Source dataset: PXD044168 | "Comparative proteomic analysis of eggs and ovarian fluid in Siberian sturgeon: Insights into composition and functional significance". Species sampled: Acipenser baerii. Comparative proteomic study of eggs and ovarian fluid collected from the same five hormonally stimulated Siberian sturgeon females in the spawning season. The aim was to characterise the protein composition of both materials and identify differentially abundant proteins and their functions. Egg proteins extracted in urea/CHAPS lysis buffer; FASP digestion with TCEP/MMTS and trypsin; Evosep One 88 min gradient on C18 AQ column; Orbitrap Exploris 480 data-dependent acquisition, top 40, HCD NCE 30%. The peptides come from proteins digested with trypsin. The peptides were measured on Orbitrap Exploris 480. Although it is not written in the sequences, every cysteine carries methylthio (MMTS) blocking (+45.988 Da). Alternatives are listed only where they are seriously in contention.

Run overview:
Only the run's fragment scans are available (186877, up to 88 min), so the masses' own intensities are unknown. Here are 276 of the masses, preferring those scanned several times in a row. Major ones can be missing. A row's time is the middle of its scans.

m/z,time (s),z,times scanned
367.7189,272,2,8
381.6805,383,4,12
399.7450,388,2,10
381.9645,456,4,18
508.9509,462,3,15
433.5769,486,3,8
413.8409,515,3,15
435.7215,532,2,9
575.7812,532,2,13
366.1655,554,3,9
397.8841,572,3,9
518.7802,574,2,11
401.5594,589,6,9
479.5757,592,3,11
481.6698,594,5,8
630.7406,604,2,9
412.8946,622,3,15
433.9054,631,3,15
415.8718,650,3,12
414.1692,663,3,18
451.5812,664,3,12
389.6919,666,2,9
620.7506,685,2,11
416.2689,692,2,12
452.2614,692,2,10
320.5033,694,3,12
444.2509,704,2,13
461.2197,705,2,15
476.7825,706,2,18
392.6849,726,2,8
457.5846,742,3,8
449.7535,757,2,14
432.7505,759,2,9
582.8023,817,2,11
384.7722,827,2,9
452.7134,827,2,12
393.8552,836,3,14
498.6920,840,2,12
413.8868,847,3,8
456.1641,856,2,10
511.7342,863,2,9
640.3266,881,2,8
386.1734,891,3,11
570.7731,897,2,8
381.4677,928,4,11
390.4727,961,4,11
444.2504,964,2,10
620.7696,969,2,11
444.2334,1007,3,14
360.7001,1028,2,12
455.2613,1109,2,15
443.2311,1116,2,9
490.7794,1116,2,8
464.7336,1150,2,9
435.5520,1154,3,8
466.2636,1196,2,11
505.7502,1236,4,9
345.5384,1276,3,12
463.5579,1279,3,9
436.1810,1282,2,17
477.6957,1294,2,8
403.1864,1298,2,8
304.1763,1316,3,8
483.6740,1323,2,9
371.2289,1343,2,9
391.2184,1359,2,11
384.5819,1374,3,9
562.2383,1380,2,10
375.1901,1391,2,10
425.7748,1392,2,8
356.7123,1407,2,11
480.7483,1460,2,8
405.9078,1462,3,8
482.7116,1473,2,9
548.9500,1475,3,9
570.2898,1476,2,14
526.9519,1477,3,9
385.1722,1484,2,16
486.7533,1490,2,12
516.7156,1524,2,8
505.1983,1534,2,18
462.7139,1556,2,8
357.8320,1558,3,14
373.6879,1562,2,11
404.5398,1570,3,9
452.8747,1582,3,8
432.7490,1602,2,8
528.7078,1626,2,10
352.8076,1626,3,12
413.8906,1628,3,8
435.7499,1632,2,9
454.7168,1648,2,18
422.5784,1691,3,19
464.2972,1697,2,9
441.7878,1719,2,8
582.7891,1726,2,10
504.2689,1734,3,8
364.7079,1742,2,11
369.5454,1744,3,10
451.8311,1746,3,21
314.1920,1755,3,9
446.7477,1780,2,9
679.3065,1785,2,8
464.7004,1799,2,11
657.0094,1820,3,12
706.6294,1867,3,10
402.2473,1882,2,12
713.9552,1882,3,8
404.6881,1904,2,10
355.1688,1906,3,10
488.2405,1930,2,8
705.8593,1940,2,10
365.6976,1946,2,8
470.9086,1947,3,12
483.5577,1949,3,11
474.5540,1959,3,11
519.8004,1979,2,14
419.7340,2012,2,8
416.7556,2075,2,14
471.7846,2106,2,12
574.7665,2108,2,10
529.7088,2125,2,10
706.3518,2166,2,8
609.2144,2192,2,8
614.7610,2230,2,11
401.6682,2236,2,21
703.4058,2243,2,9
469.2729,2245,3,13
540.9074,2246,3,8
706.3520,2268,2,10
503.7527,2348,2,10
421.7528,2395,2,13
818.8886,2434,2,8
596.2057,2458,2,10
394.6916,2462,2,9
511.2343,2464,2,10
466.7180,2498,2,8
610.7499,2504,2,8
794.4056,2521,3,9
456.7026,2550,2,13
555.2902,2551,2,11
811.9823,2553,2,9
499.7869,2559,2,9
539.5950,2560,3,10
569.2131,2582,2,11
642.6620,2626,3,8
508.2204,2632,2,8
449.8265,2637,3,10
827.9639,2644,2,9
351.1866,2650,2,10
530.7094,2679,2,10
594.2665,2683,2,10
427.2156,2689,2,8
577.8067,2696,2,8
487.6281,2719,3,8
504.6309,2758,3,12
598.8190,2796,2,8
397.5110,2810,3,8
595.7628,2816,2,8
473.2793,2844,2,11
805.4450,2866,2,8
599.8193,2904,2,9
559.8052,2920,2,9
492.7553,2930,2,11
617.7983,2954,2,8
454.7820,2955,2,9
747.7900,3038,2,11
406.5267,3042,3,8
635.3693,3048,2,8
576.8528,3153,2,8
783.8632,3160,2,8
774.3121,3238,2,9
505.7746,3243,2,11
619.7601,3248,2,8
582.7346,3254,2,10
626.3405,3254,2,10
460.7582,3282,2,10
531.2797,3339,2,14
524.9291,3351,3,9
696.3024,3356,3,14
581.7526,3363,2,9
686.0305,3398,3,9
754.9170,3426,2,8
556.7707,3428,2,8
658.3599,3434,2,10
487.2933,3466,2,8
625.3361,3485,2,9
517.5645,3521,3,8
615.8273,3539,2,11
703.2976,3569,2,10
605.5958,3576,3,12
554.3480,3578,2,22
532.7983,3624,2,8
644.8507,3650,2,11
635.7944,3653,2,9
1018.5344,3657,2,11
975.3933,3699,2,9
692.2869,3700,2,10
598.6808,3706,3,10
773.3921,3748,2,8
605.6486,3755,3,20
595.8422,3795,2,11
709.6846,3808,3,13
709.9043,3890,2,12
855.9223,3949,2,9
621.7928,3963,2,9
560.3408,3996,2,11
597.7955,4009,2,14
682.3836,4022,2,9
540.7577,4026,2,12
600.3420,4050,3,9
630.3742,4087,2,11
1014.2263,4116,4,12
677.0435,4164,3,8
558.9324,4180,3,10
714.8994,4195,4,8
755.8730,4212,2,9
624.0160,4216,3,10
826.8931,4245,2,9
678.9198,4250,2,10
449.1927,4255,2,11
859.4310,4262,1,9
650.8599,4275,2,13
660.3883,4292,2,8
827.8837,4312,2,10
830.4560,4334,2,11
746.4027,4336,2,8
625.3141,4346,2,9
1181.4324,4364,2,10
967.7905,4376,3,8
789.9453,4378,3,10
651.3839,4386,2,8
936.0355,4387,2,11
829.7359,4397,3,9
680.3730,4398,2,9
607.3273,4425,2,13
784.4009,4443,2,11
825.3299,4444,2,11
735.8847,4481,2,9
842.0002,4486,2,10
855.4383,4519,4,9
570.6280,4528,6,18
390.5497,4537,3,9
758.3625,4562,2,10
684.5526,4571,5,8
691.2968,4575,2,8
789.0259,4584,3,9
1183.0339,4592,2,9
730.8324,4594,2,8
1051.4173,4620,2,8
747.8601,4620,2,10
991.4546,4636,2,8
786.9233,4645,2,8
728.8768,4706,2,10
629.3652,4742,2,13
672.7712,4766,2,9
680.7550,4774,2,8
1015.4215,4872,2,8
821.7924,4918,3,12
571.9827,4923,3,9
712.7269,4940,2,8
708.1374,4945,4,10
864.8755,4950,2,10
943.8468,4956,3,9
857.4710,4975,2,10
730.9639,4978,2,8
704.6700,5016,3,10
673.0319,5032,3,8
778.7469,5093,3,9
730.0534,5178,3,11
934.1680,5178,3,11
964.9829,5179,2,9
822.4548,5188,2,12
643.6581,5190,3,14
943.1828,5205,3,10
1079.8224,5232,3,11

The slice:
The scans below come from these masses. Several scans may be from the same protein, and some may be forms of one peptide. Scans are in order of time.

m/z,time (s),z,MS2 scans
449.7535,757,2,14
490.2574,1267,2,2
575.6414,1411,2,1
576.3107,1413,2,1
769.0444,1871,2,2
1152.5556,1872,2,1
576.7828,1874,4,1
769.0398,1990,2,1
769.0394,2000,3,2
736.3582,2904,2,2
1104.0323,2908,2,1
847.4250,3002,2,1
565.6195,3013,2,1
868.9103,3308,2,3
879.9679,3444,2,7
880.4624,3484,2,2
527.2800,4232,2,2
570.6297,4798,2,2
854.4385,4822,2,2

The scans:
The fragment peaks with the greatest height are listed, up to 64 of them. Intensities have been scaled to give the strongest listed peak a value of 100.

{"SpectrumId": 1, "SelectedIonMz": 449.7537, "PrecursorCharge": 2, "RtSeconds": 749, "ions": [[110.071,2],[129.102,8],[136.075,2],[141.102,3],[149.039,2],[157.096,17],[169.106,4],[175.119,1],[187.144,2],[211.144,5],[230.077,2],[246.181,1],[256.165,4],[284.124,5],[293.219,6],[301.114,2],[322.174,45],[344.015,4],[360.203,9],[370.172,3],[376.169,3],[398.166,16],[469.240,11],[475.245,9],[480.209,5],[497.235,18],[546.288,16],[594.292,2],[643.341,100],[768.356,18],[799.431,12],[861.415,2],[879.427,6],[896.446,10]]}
Peptide: VGVPADNVK (prob. 0.99)
Peak assignments: 129.10 a2 | 157.10 b2 | 230.08 int DN | 246.18 y2 | 256.17 b3 | 284.12 int PAD | 301.11 int ADN | 322.17 y6(2+) | 398.17 int PADN | 497.24 int PADNV | 546.29 y5 | 643.34 y6 | 799.43 y8

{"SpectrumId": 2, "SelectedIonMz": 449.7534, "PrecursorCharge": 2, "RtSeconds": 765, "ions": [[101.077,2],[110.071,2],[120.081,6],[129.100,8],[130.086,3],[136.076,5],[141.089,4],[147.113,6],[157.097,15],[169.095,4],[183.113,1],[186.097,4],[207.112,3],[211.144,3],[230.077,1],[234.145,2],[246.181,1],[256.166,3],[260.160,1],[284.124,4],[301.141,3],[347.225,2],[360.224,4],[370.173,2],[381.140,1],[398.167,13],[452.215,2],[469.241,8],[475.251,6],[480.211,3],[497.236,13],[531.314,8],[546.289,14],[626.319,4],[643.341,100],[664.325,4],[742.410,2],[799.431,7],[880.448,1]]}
The same precursor as scan 1 and at about the same time. Recurring here: scan 1's b2, b3, y2, y5, y6 and y8.
Peptide: VGVPADNVK (prob. 0.99)
Peak assignments: 130.09 y1-NH3 | 147.11 y1 | 157.10 b2 | 230.08 int DN | 246.18 y2 | 256.17 b3 | 284.12 int PAD | 360.22 y3 | 398.17 int PADN | 475.25 y4 | 497.24 int PADNV | 546.29 y5 | 626.32 y6-NH3 | 643.34 y6 | 742.41 y7 | 799.43 y8

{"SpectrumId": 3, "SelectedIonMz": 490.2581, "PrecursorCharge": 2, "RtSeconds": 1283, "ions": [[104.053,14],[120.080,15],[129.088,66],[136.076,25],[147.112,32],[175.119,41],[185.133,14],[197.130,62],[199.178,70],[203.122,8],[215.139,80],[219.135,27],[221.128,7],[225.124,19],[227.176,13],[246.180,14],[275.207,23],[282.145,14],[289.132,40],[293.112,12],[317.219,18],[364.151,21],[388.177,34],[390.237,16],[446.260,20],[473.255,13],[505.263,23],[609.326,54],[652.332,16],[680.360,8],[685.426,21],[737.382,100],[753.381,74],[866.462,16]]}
Peptide: EIGAYEAVK (prob. 0.99)
Peak assignments: 136.08 immonium Y | 147.11 y1 | 215.14 a2 | 225.12 b2-H2O | 246.18 y2 | 282.15 b3-H2O | 317.22 y3 | 364.15 int AYE | 446.26 y4 | 609.33 y5 | 680.36 y6 | 737.38 y7

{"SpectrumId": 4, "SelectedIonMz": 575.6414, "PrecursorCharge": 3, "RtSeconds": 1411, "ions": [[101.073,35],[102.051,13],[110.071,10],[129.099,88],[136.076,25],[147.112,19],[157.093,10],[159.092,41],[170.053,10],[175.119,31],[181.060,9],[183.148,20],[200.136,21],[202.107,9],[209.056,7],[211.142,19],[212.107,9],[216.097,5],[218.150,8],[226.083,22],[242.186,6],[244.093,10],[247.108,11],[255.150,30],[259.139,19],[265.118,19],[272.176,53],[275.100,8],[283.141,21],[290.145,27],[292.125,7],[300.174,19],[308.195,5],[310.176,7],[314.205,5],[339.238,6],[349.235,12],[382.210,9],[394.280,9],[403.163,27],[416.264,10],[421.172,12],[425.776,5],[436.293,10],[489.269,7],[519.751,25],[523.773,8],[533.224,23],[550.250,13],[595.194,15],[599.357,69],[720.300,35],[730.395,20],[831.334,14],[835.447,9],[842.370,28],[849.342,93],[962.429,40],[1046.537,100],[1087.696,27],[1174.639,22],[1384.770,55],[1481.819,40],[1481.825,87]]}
Peptide: ENPPLKPNYQQLQR (prob. 0.99)
Peak assignments: 136.08 immonium Y | 175.12 y1 | 216.10 a2 | 226.08 b2-H2O | 244.09 b2 | 308.20 int PPL | 339.24 int PLK | 416.26 y3 | 421.17 b4-NH3 | 436.29 int PPLK | 523.77 y8(2+) | 835.45 y6 | 1046.54 y8 | 1174.64 y9 | 1384.77 y11 | 1481.83 y12

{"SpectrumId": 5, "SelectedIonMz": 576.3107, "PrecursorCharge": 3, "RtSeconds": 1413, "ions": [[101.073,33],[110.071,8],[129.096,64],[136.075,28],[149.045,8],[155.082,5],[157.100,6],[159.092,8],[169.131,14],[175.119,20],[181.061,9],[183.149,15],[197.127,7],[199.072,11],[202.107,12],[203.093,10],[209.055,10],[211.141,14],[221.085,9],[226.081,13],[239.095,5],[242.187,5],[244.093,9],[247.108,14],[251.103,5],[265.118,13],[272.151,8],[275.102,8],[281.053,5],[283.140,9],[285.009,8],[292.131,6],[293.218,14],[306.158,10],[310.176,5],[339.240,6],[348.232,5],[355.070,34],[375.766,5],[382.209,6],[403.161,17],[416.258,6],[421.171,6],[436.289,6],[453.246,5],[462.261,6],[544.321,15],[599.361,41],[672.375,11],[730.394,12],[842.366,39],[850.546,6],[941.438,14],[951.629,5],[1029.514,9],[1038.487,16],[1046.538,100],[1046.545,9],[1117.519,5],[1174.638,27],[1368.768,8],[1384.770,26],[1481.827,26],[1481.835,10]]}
Peptide: ENPPLKPNYQQLQR at M+2 (prob. 0.99)
Peak assignments: 136.08 immonium Y | 175.12 y1 | 226.08 b2-H2O | 244.09 b2 | 339.24 int PLK | 416.26 y3 | 421.17 b4-NH3 | 436.29 int PPLK | 462.26 y11(3+) | 544.32 y4 | 672.38 y5 | 1029.51 y8-NH3 | 1046.54 y8 | 1174.64 y9 | 1384.77 y11 | 1481.83 y12

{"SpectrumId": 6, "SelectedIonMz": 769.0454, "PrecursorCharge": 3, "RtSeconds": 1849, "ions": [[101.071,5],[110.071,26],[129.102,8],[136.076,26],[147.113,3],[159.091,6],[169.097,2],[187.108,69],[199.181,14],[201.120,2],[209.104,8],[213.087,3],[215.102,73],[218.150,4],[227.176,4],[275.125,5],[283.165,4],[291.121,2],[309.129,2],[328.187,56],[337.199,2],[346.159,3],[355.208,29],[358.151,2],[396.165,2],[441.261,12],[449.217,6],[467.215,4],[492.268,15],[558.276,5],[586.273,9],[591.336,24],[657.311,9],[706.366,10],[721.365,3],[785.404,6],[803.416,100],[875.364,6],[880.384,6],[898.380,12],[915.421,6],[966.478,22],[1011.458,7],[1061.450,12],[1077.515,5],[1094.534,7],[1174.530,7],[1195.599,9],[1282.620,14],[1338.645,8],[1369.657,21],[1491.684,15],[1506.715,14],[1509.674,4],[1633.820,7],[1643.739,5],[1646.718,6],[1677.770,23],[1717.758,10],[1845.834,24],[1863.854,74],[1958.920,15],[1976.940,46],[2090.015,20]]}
Peptide: DVIIWGNHSSTQYPDVHHAK at M+1 (prob. 0.99)
Peak assignments: 101.07 immonium Q | 110.07 immonium H | 129.10 y1-H2O | 136.08 immonium Y | 147.11 y1 | 159.09 immonium W | 187.11 a2 | 199.18 int II-CO | 201.12 y2-NH3 | 209.10 int HA | 213.09 int PD | 215.10 b2 | 218.15 y2 | 227.18 int II | 275.13 int HH | 309.13 int GNH | 328.19 b3 | 337.20 y3-H2O | 346.16 int HHA | 355.21 y3 | 358.15 int WGN | 396.17 int GNHS | 449.22 int PDVH | 492.27 y4 | 586.27 int PDVHH | 591.34 y5 | 657.31 int PDVHHA | 706.37 y6 | 785.40 y7-H2O | 803.42 y7 | 966.48 y8 | 1077.52 y9-NH3 | 1094.53 y9 | 1195.60 y10 | 1282.62 y11 | 1338.65 b12 | 1369.66 y12 | 1506.72 y13 | 1677.77 y15 | 1845.83 y16-H2O | 1863.85 y16 | 1958.92 y17-H2O | 1976.94 y17 | 2090.02 y18

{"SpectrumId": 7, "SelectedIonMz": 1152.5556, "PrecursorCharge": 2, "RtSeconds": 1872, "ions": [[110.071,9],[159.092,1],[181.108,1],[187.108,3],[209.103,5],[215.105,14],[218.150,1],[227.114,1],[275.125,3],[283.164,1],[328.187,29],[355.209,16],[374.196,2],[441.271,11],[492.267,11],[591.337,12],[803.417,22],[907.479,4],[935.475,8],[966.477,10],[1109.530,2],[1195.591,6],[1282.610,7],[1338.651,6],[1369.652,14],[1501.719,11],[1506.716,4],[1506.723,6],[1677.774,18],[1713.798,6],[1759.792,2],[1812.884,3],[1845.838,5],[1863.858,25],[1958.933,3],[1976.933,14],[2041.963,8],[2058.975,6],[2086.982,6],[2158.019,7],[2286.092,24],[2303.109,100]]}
Peptide: DVIIWGNHSSTQYPDVHHAK (prob. 0.90)
Peak assignments: 110.07 immonium H | 159.09 immonium W | 181.11 int HA-CO | 187.11 a2 | 209.10 int HA | 215.11 b2 | 218.15 y2 | 275.13 int HH | 328.19 b3 | 355.21 y3 | 374.20 int VHH | 441.27 b4 | 492.27 y4 | 591.34 y5 | 803.42 y7 | 907.48 a8 | 935.48 b8 | 966.48 y8 | 1109.53 b10 | 1195.59 y10 | 1282.61 y11 | 1338.65 b12 | 1369.65 y12 | 1501.72 b13 | 1506.72 y13 | 1677.77 y15 | 1713.80 b15 | 1812.88 b16 | 1845.84 y16-H2O | 1863.86 y16 | 1958.93 y17-H2O | 1976.93 y17 | 2058.98 a18 | 2086.98 b18 | 2158.02 b19

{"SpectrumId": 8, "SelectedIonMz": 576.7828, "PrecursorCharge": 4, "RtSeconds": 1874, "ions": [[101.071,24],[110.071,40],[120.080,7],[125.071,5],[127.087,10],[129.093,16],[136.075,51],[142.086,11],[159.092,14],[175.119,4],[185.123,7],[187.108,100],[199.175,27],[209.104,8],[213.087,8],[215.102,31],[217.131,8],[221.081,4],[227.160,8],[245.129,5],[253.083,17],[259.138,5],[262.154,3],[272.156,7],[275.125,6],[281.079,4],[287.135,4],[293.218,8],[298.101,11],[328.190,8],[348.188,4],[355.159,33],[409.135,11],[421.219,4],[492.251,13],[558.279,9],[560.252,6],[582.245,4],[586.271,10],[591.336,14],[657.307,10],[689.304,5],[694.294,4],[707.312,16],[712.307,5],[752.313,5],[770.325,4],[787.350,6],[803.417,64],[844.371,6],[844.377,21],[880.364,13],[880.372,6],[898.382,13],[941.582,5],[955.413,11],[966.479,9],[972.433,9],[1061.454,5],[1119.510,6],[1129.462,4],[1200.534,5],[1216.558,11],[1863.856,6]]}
Same neutral mass as scan 7, in a different charge state and at about the same time. Recurring here: scan 7's b2, b3, y5, y7, y8 and y16.
Peptide: DVIIWGNHSSTQYPDVHHAK (prob. 0.90)
Peak assignments: 101.07 immonium Q | 110.07 immonium H | 136.08 immonium Y | 159.09 immonium W | 187.11 a2 | 209.10 int HA | 213.09 int PD | 215.10 b2 | 275.13 int HH | 328.19 b3 | 586.27 int PDVHH | 591.34 y5 | 657.31 int PDVHHA | 803.42 y7 | 966.48 y8 | 1863.86 y16

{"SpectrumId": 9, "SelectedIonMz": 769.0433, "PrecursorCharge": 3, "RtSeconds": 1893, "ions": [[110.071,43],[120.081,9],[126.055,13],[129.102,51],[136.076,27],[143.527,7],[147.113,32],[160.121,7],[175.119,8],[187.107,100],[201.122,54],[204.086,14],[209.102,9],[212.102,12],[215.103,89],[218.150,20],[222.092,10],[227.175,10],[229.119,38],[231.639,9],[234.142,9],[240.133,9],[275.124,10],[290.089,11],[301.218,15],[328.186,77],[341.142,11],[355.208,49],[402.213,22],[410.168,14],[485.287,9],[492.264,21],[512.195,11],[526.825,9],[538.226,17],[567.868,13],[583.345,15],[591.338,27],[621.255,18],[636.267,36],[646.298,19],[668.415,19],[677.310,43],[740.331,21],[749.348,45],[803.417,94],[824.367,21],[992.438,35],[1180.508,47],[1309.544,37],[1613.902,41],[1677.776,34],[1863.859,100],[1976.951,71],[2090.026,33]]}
Peptide: DVIIWGNHSSTQYPDVHHAK at M+1 (prob. 0.98)
Peak assignments: 110.07 immonium H | 129.10 y1-H2O | 136.08 immonium Y | 147.11 y1 | 187.11 a2 | 201.12 y2-NH3 | 209.10 int HA | 215.10 b2 | 218.15 y2 | 227.18 int II | 275.12 int HH | 328.19 b3 | 355.21 y3 | 402.21 y7(2+) | 492.26 y4 | 591.34 y5 | 803.42 y7 | 1677.78 y15 | 1863.86 y16 | 1976.95 y17 | 2090.03 y18

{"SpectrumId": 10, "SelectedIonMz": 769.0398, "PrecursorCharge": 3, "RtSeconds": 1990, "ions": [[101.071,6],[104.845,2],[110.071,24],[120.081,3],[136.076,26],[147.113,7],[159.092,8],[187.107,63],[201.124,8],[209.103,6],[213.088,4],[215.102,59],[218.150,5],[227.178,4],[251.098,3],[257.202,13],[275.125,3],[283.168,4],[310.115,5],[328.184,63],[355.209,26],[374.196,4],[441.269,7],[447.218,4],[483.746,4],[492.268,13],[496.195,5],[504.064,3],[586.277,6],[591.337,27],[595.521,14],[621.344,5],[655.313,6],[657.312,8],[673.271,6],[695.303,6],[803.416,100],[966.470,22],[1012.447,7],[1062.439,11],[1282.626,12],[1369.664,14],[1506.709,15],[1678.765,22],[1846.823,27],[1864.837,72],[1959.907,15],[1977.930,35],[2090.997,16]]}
Against scan 8, this peptide measures about 1.00 Da heavier. The peaks in common include that scan's b2, b3, y5, y7 and y8. Moved by the same mass: scan 8's y16 to 1864.84.
Peptide: DVIIWGN(deam)HSSTQYPDVHHAK (prob. 0.90)
Peak assignments: 101.07 immonium Q | 110.07 immonium H | 136.08 immonium Y | 147.11 y1 | 159.09 immonium W | 187.11 a2 | 201.12 y2-NH3 | 209.10 int HA | 213.09 int PD | 215.10 b2 | 218.15 y2 | 227.18 int II | 275.13 int HH | 310.12 int GN(deam)H | 328.18 b3 | 355.21 y3 | 374.20 int VHH | 441.27 b4 | 483.75 y8(2+) | 492.27 y4 | 496.20 int WGN(deam)H | 586.28 int PDVHH | 591.34 y5 | 657.31 int PDVHHA | 803.42 y7 | 966.47 y8 | 1282.63 y11 | 1369.66 y12 | 1506.71 y13 | 1678.77 y15 | 1846.82 y16-H2O | 1864.84 y16 | 1959.91 y17-H2O | 1977.93 y17 | 2091.00 y18

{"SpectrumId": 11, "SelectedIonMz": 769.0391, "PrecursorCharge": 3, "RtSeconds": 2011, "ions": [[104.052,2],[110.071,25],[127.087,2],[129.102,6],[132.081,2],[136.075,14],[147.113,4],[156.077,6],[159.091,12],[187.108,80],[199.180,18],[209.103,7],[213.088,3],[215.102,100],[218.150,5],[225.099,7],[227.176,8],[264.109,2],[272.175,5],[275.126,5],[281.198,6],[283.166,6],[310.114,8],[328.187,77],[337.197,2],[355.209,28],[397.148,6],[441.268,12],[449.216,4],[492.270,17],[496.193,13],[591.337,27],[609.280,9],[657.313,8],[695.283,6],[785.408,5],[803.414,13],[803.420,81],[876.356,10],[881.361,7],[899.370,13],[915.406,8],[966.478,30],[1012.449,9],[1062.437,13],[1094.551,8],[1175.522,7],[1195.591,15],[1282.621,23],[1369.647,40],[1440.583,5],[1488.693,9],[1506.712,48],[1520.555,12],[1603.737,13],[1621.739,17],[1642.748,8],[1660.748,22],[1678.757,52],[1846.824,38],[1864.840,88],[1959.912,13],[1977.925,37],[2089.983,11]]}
Same precursor as scan 10 and at about the same time. The peaks in common include scan 10's y7, y8, y11, y12, y13, y15, y16 and y17.
Peptide: DVIIWGN(deam)HSSTQYPDVHHAK (prob. 0.95)
Peak assignments: 110.07 immonium H | 129.10 y1-H2O | 136.08 immonium Y | 147.11 y1 | 159.09 immonium W | 187.11 a2 | 199.18 int II-CO | 209.10 int HA | 213.09 int PD | 215.10 b2 | 218.15 y2 | 225.10 int HS | 227.18 int II | 275.13 int HH | 310.11 int GN(deam)H | 328.19 b3 | 337.20 y3-H2O | 355.21 y3 | 397.15 int GN(deam)HS | 441.27 b4 | 449.22 int PDVH | 492.27 y4 | 496.19 int WGN(deam)H | 591.34 y5 | 657.31 int PDVHHA | 785.41 y7-H2O | 803.41 y7 | 966.48 y8 | 1195.59 y10 | 1282.62 y11 | 1369.65 y12 | 1488.69 y13-H2O | 1506.71 y13 | 1603.74 y14-H2O | 1621.74 y14 | 1660.75 y15-H2O | 1678.76 y15 | 1846.82 y16-H2O | 1864.84 y16 | 1959.91 y17-H2O | 1977.93 y17

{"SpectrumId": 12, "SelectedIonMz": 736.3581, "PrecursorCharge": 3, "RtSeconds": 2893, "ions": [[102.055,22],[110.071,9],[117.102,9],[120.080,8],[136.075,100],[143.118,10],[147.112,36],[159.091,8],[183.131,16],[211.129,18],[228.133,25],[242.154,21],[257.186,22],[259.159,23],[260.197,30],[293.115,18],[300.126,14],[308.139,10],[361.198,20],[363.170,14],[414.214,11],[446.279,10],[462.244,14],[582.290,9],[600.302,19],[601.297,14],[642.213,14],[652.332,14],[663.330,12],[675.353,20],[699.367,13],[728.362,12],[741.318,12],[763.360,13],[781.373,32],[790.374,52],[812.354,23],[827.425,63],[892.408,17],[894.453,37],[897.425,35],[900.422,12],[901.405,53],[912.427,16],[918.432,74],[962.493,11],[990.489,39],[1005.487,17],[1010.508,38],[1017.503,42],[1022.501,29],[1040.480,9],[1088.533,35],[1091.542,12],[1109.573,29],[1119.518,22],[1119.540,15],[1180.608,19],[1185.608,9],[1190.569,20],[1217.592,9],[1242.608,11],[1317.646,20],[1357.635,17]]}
Peptide: VQDKEVGAYEAVQDDNWLK (prob. 0.99)
Peak assignments: 102.06 immonium E | 136.08 immonium Y | 147.11 y1 | 159.09 immonium W | 228.13 b2 | 260.20 y2 | 293.12 int YE | 414.21 b8(2+) | 446.28 y3 | 582.29 b5-H2O | 600.30 b5 | 675.35 y5 | 699.37 b6 | 790.37 y6 | 827.43 b8 | 900.42 y7-H2O | 901.41 y7-NH3 | 918.43 y7 | 962.49 a9 | 990.49 b9 | 1017.50 y8 | 1088.53 y9 | 1091.54 a10 | 1119.54 b10 | 1190.57 b11 | 1217.59 y10

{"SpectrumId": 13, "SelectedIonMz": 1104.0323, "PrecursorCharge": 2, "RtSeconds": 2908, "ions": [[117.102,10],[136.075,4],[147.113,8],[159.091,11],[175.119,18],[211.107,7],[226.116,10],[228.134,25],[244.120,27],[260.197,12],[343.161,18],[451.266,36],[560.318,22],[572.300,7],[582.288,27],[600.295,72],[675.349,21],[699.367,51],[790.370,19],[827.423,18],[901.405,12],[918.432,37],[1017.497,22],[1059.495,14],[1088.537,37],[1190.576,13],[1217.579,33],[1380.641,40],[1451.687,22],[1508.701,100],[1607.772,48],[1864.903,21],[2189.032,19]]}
Same neutral mass as scan 12, in a different charge state and at about the same time. The peaks in common include that scan's y1, y2, y5, y6, y7, y8, y9 and y10.
Peptide: VQDKEVGAYEAVQDDNWLK (prob. 0.99)
Peak assignments: 136.08 immonium Y | 147.11 y1 | 159.09 immonium W | 211.11 b2-NH3 | 228.13 b2 | 260.20 y2 | 343.16 b3 | 560.32 y4 | 572.30 a5 | 582.29 b5-H2O | 600.30 b5 | 675.35 y5 | 699.37 b6 | 790.37 y6 | 827.42 b8 | 901.41 y7-NH3 | 918.43 y7 | 1017.50 y8 | 1088.54 y9 | 1190.58 b11 | 1217.58 y10 | 1380.64 y11 | 1451.69 y12 | 1508.70 y13 | 1607.77 y14 | 1864.90 y16

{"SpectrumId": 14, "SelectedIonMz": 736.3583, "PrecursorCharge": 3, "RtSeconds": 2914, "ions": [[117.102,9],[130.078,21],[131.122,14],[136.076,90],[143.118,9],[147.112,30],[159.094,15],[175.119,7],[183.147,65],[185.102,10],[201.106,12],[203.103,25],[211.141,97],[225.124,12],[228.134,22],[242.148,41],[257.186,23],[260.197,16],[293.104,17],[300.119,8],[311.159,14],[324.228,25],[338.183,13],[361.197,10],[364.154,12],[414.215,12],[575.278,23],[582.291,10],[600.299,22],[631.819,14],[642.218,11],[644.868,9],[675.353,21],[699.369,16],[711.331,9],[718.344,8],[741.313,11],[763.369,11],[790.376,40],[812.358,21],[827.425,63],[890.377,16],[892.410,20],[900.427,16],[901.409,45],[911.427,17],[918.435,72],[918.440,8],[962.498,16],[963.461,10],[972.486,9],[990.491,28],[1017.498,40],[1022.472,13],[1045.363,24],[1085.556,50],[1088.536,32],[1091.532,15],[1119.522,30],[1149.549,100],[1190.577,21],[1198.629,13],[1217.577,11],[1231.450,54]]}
Same precursor as scan 12 and at about the same time. The peaks in common include scan 12's y1, y2, y5, y6, y7, y8, y9 and y10.
Peptide: VQDKEVGAYEAVQDDNWLK (prob. 0.99)
Peak assignments: 136.08 immonium Y | 147.11 y1 | 159.09 immonium W | 228.13 b2 | 260.20 y2 | 414.22 b8(2+) | 582.29 b5-H2O | 600.30 b5 | 675.35 y5 | 699.37 b6 | 790.38 y6 | 827.43 b8 | 900.43 y7-H2O | 901.41 y7-NH3 | 918.44 y7 | 962.50 a9 | 972.49 b9-H2O | 990.49 b9 | 1017.50 y8 | 1022.47 b18-NH3(2+) | 1088.54 y9 | 1091.53 a10 | 1119.52 b10 | 1190.58 b11 | 1217.58 y10

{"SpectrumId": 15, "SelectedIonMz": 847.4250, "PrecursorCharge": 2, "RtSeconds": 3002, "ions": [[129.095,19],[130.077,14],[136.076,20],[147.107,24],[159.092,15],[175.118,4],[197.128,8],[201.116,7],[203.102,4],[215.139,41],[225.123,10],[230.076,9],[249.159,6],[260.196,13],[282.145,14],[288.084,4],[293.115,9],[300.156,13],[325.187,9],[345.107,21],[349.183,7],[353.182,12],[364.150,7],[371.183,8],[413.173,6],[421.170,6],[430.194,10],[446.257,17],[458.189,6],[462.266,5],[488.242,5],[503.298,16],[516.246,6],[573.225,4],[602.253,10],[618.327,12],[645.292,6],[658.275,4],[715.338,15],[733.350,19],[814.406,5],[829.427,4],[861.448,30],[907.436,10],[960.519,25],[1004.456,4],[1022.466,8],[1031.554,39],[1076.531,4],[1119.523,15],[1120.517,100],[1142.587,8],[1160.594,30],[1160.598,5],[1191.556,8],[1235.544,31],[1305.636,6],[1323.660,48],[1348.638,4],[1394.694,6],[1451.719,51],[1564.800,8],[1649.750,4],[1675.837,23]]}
Against scan 3, this peptide measures about 714.33 Da heavier. Moved by the same mass: scan 3's y1 to 861.45 (y7 here), y2 to 960.52 (y8 here), y3 to 1031.55 (y9 here), y4 to 1160.59 (y10 here), y5 to 1323.66 (y11 here).
Peptide: EIGAYEAVKDDGWLK (prob. 0.99)
Peak assignments: 136.08 immonium Y | 159.09 immonium W | 215.14 a2 | 225.12 b2-H2O | 260.20 y2 | 282.15 b3-H2O | 288.08 int DDG | 293.12 int YE | 300.16 b3 | 353.18 b4-H2O | 364.15 int AYE | 421.17 int GAYE | 503.30 y4 | 516.25 b5-H2O | 618.33 y5 | 645.29 b6-H2O | 715.34 y6-H2O | 733.35 y6 | 861.45 y7 | 960.52 y8 | 1031.55 y9 | 1076.53 b10 | 1142.59 y10-H2O | 1160.59 y10 | 1191.56 b11 | 1305.64 y11-H2O | 1323.66 y11 | 1394.69 y12 | 1451.72 y13 | 1564.80 y14

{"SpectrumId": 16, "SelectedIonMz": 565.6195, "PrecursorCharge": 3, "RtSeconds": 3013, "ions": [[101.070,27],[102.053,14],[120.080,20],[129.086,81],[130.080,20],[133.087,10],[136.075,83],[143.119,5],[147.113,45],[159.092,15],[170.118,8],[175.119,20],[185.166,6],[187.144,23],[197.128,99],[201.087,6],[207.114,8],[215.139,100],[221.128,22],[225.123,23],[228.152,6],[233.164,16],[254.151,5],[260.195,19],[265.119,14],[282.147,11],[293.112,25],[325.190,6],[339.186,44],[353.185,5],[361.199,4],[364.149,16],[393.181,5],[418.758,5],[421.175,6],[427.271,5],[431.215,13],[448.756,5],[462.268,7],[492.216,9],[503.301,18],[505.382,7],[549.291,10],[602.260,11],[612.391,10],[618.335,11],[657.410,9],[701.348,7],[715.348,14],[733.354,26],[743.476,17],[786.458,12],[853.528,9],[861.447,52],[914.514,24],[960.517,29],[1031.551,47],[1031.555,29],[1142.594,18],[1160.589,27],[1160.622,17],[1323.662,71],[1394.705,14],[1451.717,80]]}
Peptide: EIGAYEAVKDDGWLK at M+1 (prob. 0.99)
Peak assignments: 136.08 immonium Y | 147.11 y1 | 159.09 immonium W | 201.09 int EA | 215.14 a2 | 225.12 b2-H2O | 260.20 y2 | 265.12 int YE-CO | 282.15 b3-H2O | 293.11 int YE | 353.19 b4-H2O | 364.15 int AYE | 421.18 int GAYE | 503.30 y4 | 618.34 y5 | 715.35 y6-H2O | 733.35 y6 | 861.45 y7 | 960.52 y8 | 1031.55 y9 | 1142.59 y10-H2O | 1160.59 y10 | 1323.66 y11 | 1394.71 y12 | 1451.72 y13

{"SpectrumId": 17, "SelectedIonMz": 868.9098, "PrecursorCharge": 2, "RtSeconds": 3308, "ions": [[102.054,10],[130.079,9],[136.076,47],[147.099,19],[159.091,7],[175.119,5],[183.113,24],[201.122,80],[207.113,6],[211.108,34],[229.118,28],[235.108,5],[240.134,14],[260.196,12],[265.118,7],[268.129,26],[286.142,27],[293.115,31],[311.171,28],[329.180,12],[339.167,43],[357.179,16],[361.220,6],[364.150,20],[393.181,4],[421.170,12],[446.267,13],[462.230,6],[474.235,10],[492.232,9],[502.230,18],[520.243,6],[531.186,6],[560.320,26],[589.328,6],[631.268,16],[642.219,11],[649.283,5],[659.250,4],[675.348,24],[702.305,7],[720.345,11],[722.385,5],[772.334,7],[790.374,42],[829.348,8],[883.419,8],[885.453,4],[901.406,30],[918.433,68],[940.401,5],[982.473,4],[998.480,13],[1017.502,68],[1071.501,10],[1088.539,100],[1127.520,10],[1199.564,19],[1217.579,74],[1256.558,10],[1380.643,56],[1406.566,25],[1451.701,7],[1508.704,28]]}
Against scan 13, this peptide measures about 470.24 Da lighter. Shared peaks include that scan's y5, y6, y7, y8, y9, y10, y11 and y13. Shifted by that mass: that scan's b6 to 229.12 (b2 here), b8 to 357.18 (b4 here).
Peptide: EVGAYEAVQDDNWLK (prob. 0.99)
Peak assignments: 102.05 a1 | 136.08 immonium Y | 159.09 immonium W | 201.12 a2 | 207.11 int AY-CO | 211.11 b2-H2O | 229.12 b2 | 235.11 int AY | 260.20 y2 | 265.12 int YE-CO | 268.13 b3-H2O | 286.14 b3 | 293.12 int YE | 329.18 a4 | 339.17 b4-H2O | 357.18 b4 | 364.15 int AYE | 421.17 int GAYE | 502.23 b5-H2O | 520.24 b5 | 531.19 int DDNW | 560.32 y4 | 631.27 b6-H2O | 649.28 b6 | 675.35 y5 | 702.31 b7-H2O | 790.37 y6 | 901.41 y7-NH3 | 918.43 y7 | 1017.50 y8 | 1088.54 y9 | 1199.56 y10-H2O | 1217.58 y10 | 1380.64 y11 | 1508.70 y13

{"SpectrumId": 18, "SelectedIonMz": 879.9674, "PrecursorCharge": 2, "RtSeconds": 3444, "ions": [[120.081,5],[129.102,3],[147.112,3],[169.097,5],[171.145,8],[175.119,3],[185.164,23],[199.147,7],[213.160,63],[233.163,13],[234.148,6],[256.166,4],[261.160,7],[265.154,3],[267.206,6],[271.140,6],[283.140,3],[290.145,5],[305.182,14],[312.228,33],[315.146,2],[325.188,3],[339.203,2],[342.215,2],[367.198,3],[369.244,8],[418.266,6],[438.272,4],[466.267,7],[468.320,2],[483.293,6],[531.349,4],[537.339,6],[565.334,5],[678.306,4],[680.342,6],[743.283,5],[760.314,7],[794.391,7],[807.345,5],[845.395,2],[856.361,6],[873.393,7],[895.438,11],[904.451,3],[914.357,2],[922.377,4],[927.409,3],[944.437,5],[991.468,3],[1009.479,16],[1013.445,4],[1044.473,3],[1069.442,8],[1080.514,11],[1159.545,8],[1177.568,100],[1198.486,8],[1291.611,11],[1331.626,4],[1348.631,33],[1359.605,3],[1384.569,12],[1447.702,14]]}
Peptide: VLVVGNPANTNCLIASK (prob. 0.99)
Peak assignments: 129.10 y1-H2O | 147.11 y1 | 169.10 int PA | 185.16 a2 | 213.16 b2 | 234.15 y2 | 256.17 int VVG | 271.14 int VGN | 283.14 int NPA | 305.18 y3 | 312.23 b3 | 418.27 y4 | 468.32 b5 | 531.35 y5 | 565.33 b6-NH3 | 680.34 y6 | 794.39 y7 | 895.44 y8 | 991.47 y9-H2O | 1009.48 y9 | 1080.51 y10 | 1177.57 y11 | 1291.61 y12 | 1348.63 y13 | 1447.70 y14

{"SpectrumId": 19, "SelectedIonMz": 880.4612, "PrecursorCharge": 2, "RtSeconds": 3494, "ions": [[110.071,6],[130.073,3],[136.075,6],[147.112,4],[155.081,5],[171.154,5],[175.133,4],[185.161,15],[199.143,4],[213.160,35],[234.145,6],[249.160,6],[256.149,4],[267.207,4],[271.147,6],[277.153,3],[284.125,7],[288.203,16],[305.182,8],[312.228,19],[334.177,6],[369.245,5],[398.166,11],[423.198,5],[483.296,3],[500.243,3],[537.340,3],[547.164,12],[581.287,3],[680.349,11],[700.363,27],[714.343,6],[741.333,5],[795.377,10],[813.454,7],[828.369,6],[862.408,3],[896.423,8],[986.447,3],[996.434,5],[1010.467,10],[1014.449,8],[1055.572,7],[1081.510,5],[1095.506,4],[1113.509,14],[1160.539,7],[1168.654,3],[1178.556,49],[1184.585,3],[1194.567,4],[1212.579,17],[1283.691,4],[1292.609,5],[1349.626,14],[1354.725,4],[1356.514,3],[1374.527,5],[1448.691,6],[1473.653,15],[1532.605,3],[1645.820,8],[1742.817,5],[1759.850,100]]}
Against scan 18, the neutral mass is about 0.99 Da heavier. Shared peaks include scan 18's b2, b3, y1, y2, y3 and y6. Shifted by that mass: scan 18's y7 to 795.38, y8 to 896.42, y9 to 1010.47, y10 to 1081.51, y11 to 1178.56.
Peptide: VLVVGNPANTN(deam)CLIASK (prob. 0.99)
Peak assignments: 147.11 y1 | 213.16 b2 | 234.15 y2 | 305.18 y3 | 312.23 b3 | 680.35 y6 | 795.38 y7 | 896.42 y8 | 1010.47 y9 | 1081.51 y10 | 1160.54 y11-H2O | 1178.56 y11 | 1292.61 y12 | 1349.63 y13 | 1448.69 y14

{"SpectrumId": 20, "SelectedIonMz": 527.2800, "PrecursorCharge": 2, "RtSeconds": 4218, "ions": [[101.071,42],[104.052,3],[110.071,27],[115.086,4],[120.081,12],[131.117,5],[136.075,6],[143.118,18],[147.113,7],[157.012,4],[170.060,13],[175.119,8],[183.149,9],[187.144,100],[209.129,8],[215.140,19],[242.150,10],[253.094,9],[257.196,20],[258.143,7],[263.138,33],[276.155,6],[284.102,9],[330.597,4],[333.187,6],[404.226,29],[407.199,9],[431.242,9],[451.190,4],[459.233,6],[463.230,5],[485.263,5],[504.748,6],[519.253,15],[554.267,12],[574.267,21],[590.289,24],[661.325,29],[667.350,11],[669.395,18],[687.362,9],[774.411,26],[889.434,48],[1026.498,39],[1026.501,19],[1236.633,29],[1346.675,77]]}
Peptide: unknown

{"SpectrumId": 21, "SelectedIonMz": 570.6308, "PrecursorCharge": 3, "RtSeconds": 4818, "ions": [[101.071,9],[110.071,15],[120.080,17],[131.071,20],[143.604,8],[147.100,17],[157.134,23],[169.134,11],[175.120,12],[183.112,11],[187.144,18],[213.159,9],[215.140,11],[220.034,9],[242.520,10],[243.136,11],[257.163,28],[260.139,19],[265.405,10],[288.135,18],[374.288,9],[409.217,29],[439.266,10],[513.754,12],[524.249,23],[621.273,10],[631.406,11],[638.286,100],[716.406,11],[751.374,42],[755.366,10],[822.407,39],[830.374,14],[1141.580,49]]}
Peptide: TWTIVDGLAINDFSR at M+2 (prob. 0.99)
Peak assignments: 120.08 immonium F | 175.12 y1 | 187.14 int TI-CO | 213.16 int IV | 215.14 int TI | 260.14 a2 | 288.14 b2 | 409.22 y3 | 524.25 y4 | 621.27 y5-NH3 | 638.29 y5 | 751.37 y6 | 755.37 b7-H2O | 822.41 y7

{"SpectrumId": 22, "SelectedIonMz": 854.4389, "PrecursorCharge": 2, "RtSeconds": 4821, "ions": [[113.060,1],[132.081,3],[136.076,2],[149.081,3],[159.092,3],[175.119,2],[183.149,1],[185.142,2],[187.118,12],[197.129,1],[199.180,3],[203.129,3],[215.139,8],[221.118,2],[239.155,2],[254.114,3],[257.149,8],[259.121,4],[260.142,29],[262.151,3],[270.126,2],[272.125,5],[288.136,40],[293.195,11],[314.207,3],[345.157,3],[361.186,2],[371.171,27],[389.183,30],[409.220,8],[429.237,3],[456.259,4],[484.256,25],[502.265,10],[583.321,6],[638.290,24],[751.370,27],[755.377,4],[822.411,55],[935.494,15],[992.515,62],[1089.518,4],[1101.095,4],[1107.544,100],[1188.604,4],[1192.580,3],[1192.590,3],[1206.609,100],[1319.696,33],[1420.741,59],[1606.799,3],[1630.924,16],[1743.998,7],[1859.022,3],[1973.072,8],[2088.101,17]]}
Peptide: TWTIVDGLAINDFSR (prob. 0.99)
Peak assignments: 159.09 immonium W | 175.12 y1 | 197.13 int TI-H2O | 215.14 int TI | 260.14 a2 | 262.15 y2 | 270.13 b2-H2O | 272.13 int VDG | 288.14 b2 | 314.21 int TIV | 361.19 a3 | 371.17 b3-H2O | 389.18 b3 | 409.22 y3 | 429.24 int TIVD | 484.26 b4-H2O | 502.27 b4 | 583.32 b5-H2O | 638.29 y5 | 751.37 y6 | 755.38 b7-H2O | 822.41 y7 | 935.49 y8 | 992.52 y9 | 1107.54 y10 | 1188.60 y11-H2O | 1206.61 y11 | 1319.70 y12 | 1420.74 y13

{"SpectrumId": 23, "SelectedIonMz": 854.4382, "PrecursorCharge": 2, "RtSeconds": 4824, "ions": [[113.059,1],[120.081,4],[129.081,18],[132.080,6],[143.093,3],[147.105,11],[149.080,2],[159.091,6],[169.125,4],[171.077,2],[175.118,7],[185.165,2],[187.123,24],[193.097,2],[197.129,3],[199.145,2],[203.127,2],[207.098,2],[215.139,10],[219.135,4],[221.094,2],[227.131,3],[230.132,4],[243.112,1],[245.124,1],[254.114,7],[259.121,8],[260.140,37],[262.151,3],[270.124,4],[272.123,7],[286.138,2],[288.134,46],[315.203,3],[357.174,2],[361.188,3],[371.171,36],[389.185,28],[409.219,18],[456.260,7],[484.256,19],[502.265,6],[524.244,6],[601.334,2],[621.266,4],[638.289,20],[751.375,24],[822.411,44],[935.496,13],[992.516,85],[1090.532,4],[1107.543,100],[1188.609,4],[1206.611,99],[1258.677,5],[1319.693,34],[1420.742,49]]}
The same precursor as scan 22 and at about the same time. Shared peaks include scan 22's y6, y7, y8, y9, y10, y11, y12 and y13.
Peptide: TWTIVDGLAINDFSR (prob. 0.99)
Peak assignments: 120.08 immonium F | 159.09 immonium W | 175.12 y1 | 197.13 int TI-H2O | 215.14 int TI | 245.12 y2-NH3 | 260.14 a2 | 262.15 y2 | 270.12 b2-H2O | 272.12 int VDG | 286.14 int DGL | 288.13 b2 | 357.17 int DGLA | 361.19 a3 | 371.17 b3-H2O | 389.19 b3 | 409.22 y3 | 484.26 b4-H2O | 502.27 b4 | 524.24 y4 | 601.33 b5 | 621.27 y5-NH3 | 638.29 y5 | 751.38 y6 | 822.41 y7 | 935.50 y8 | 992.52 y9 | 1107.54 y10 | 1188.61 y11-H2O | 1206.61 y11 | 1319.69 y12 | 1420.74 y13

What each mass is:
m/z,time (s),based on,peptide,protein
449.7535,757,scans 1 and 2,VGVPADNVK,Malate dehydrogenase (A0A444U1B1)
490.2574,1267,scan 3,EIGAYEAVK,a variant or close relative of Malate dehydrogenase (A0A444U1B1)
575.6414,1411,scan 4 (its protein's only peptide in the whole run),ENPPLKPNYQQLQR,Histone chaperone asf1b-B (A0A444URK8) (rests on one peptide)
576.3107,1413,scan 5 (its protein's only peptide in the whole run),ENPPLKPNYQQLQR at M+2,Histone chaperone asf1b-B (A0A444URK8) (rests on one peptide)
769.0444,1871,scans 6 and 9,DVIIWGNHSSTQYPDVHHAK at M+1,Malate dehydrogenase (A0A444U1B1)
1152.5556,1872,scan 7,DVIIWGNHSSTQYPDVHHAK,Malate dehydrogenase (A0A444U1B1)
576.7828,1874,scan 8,DVIIWGNHSSTQYPDVHHAK,Malate dehydrogenase (A0A444U1B1)
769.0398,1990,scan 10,DVIIWGN(deam)HSSTQYPDVHHAK,Malate dehydrogenase (A0A444U1B1)
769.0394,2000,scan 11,DVIIWGN(deam)HSSTQYPDVHHAK,Malate dehydrogenase (A0A444U1B1)
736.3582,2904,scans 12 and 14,VQDKEVGAYEAVQDDNWLK,Malate dehydrogenase (A0A444U1B1)
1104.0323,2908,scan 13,VQDKEVGAYEAVQDDNWLK,Malate dehydrogenase (A0A444U1B1)
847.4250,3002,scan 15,EIGAYEAVKDDGWLK,a variant or close relative of Malate dehydrogenase (A0A444U1B1)
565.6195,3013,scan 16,EIGAYEAVKDDGWLK at M+1,a variant or close relative of Malate dehydrogenase (A0A444U1B1)
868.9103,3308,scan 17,EVGAYEAVQDDNWLK,Malate dehydrogenase (A0A444U1B1)
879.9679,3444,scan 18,VLVVGNPANTNCLIASK,Malate dehydrogenase (A0A444U1B1)
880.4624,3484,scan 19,VLVVGNPANTN(deam)CLIASK,Malate dehydrogenase (A0A444U1B1)
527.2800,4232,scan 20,no label,-
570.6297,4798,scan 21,TWTIVDGLAINDFSR at M+2,a variant or close relative of Malate dehydrogenase (A0A444U1B1)
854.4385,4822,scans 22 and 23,TWTIVDGLAINDFSR,a variant or close relative of Malate dehydrogenase (A0A444U1B1)

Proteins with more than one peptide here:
- Scans 1, 2, 3, 6, 7, 8, 9, 10, 11, 12, 13, 14, 15, 16, 17, 18, 19, 21, 22 and 23: 8 peptides of Malate dehydrogenase (EOD39_2447, A0A444U1B1, Acipenser ruthenus) or of its close relatives.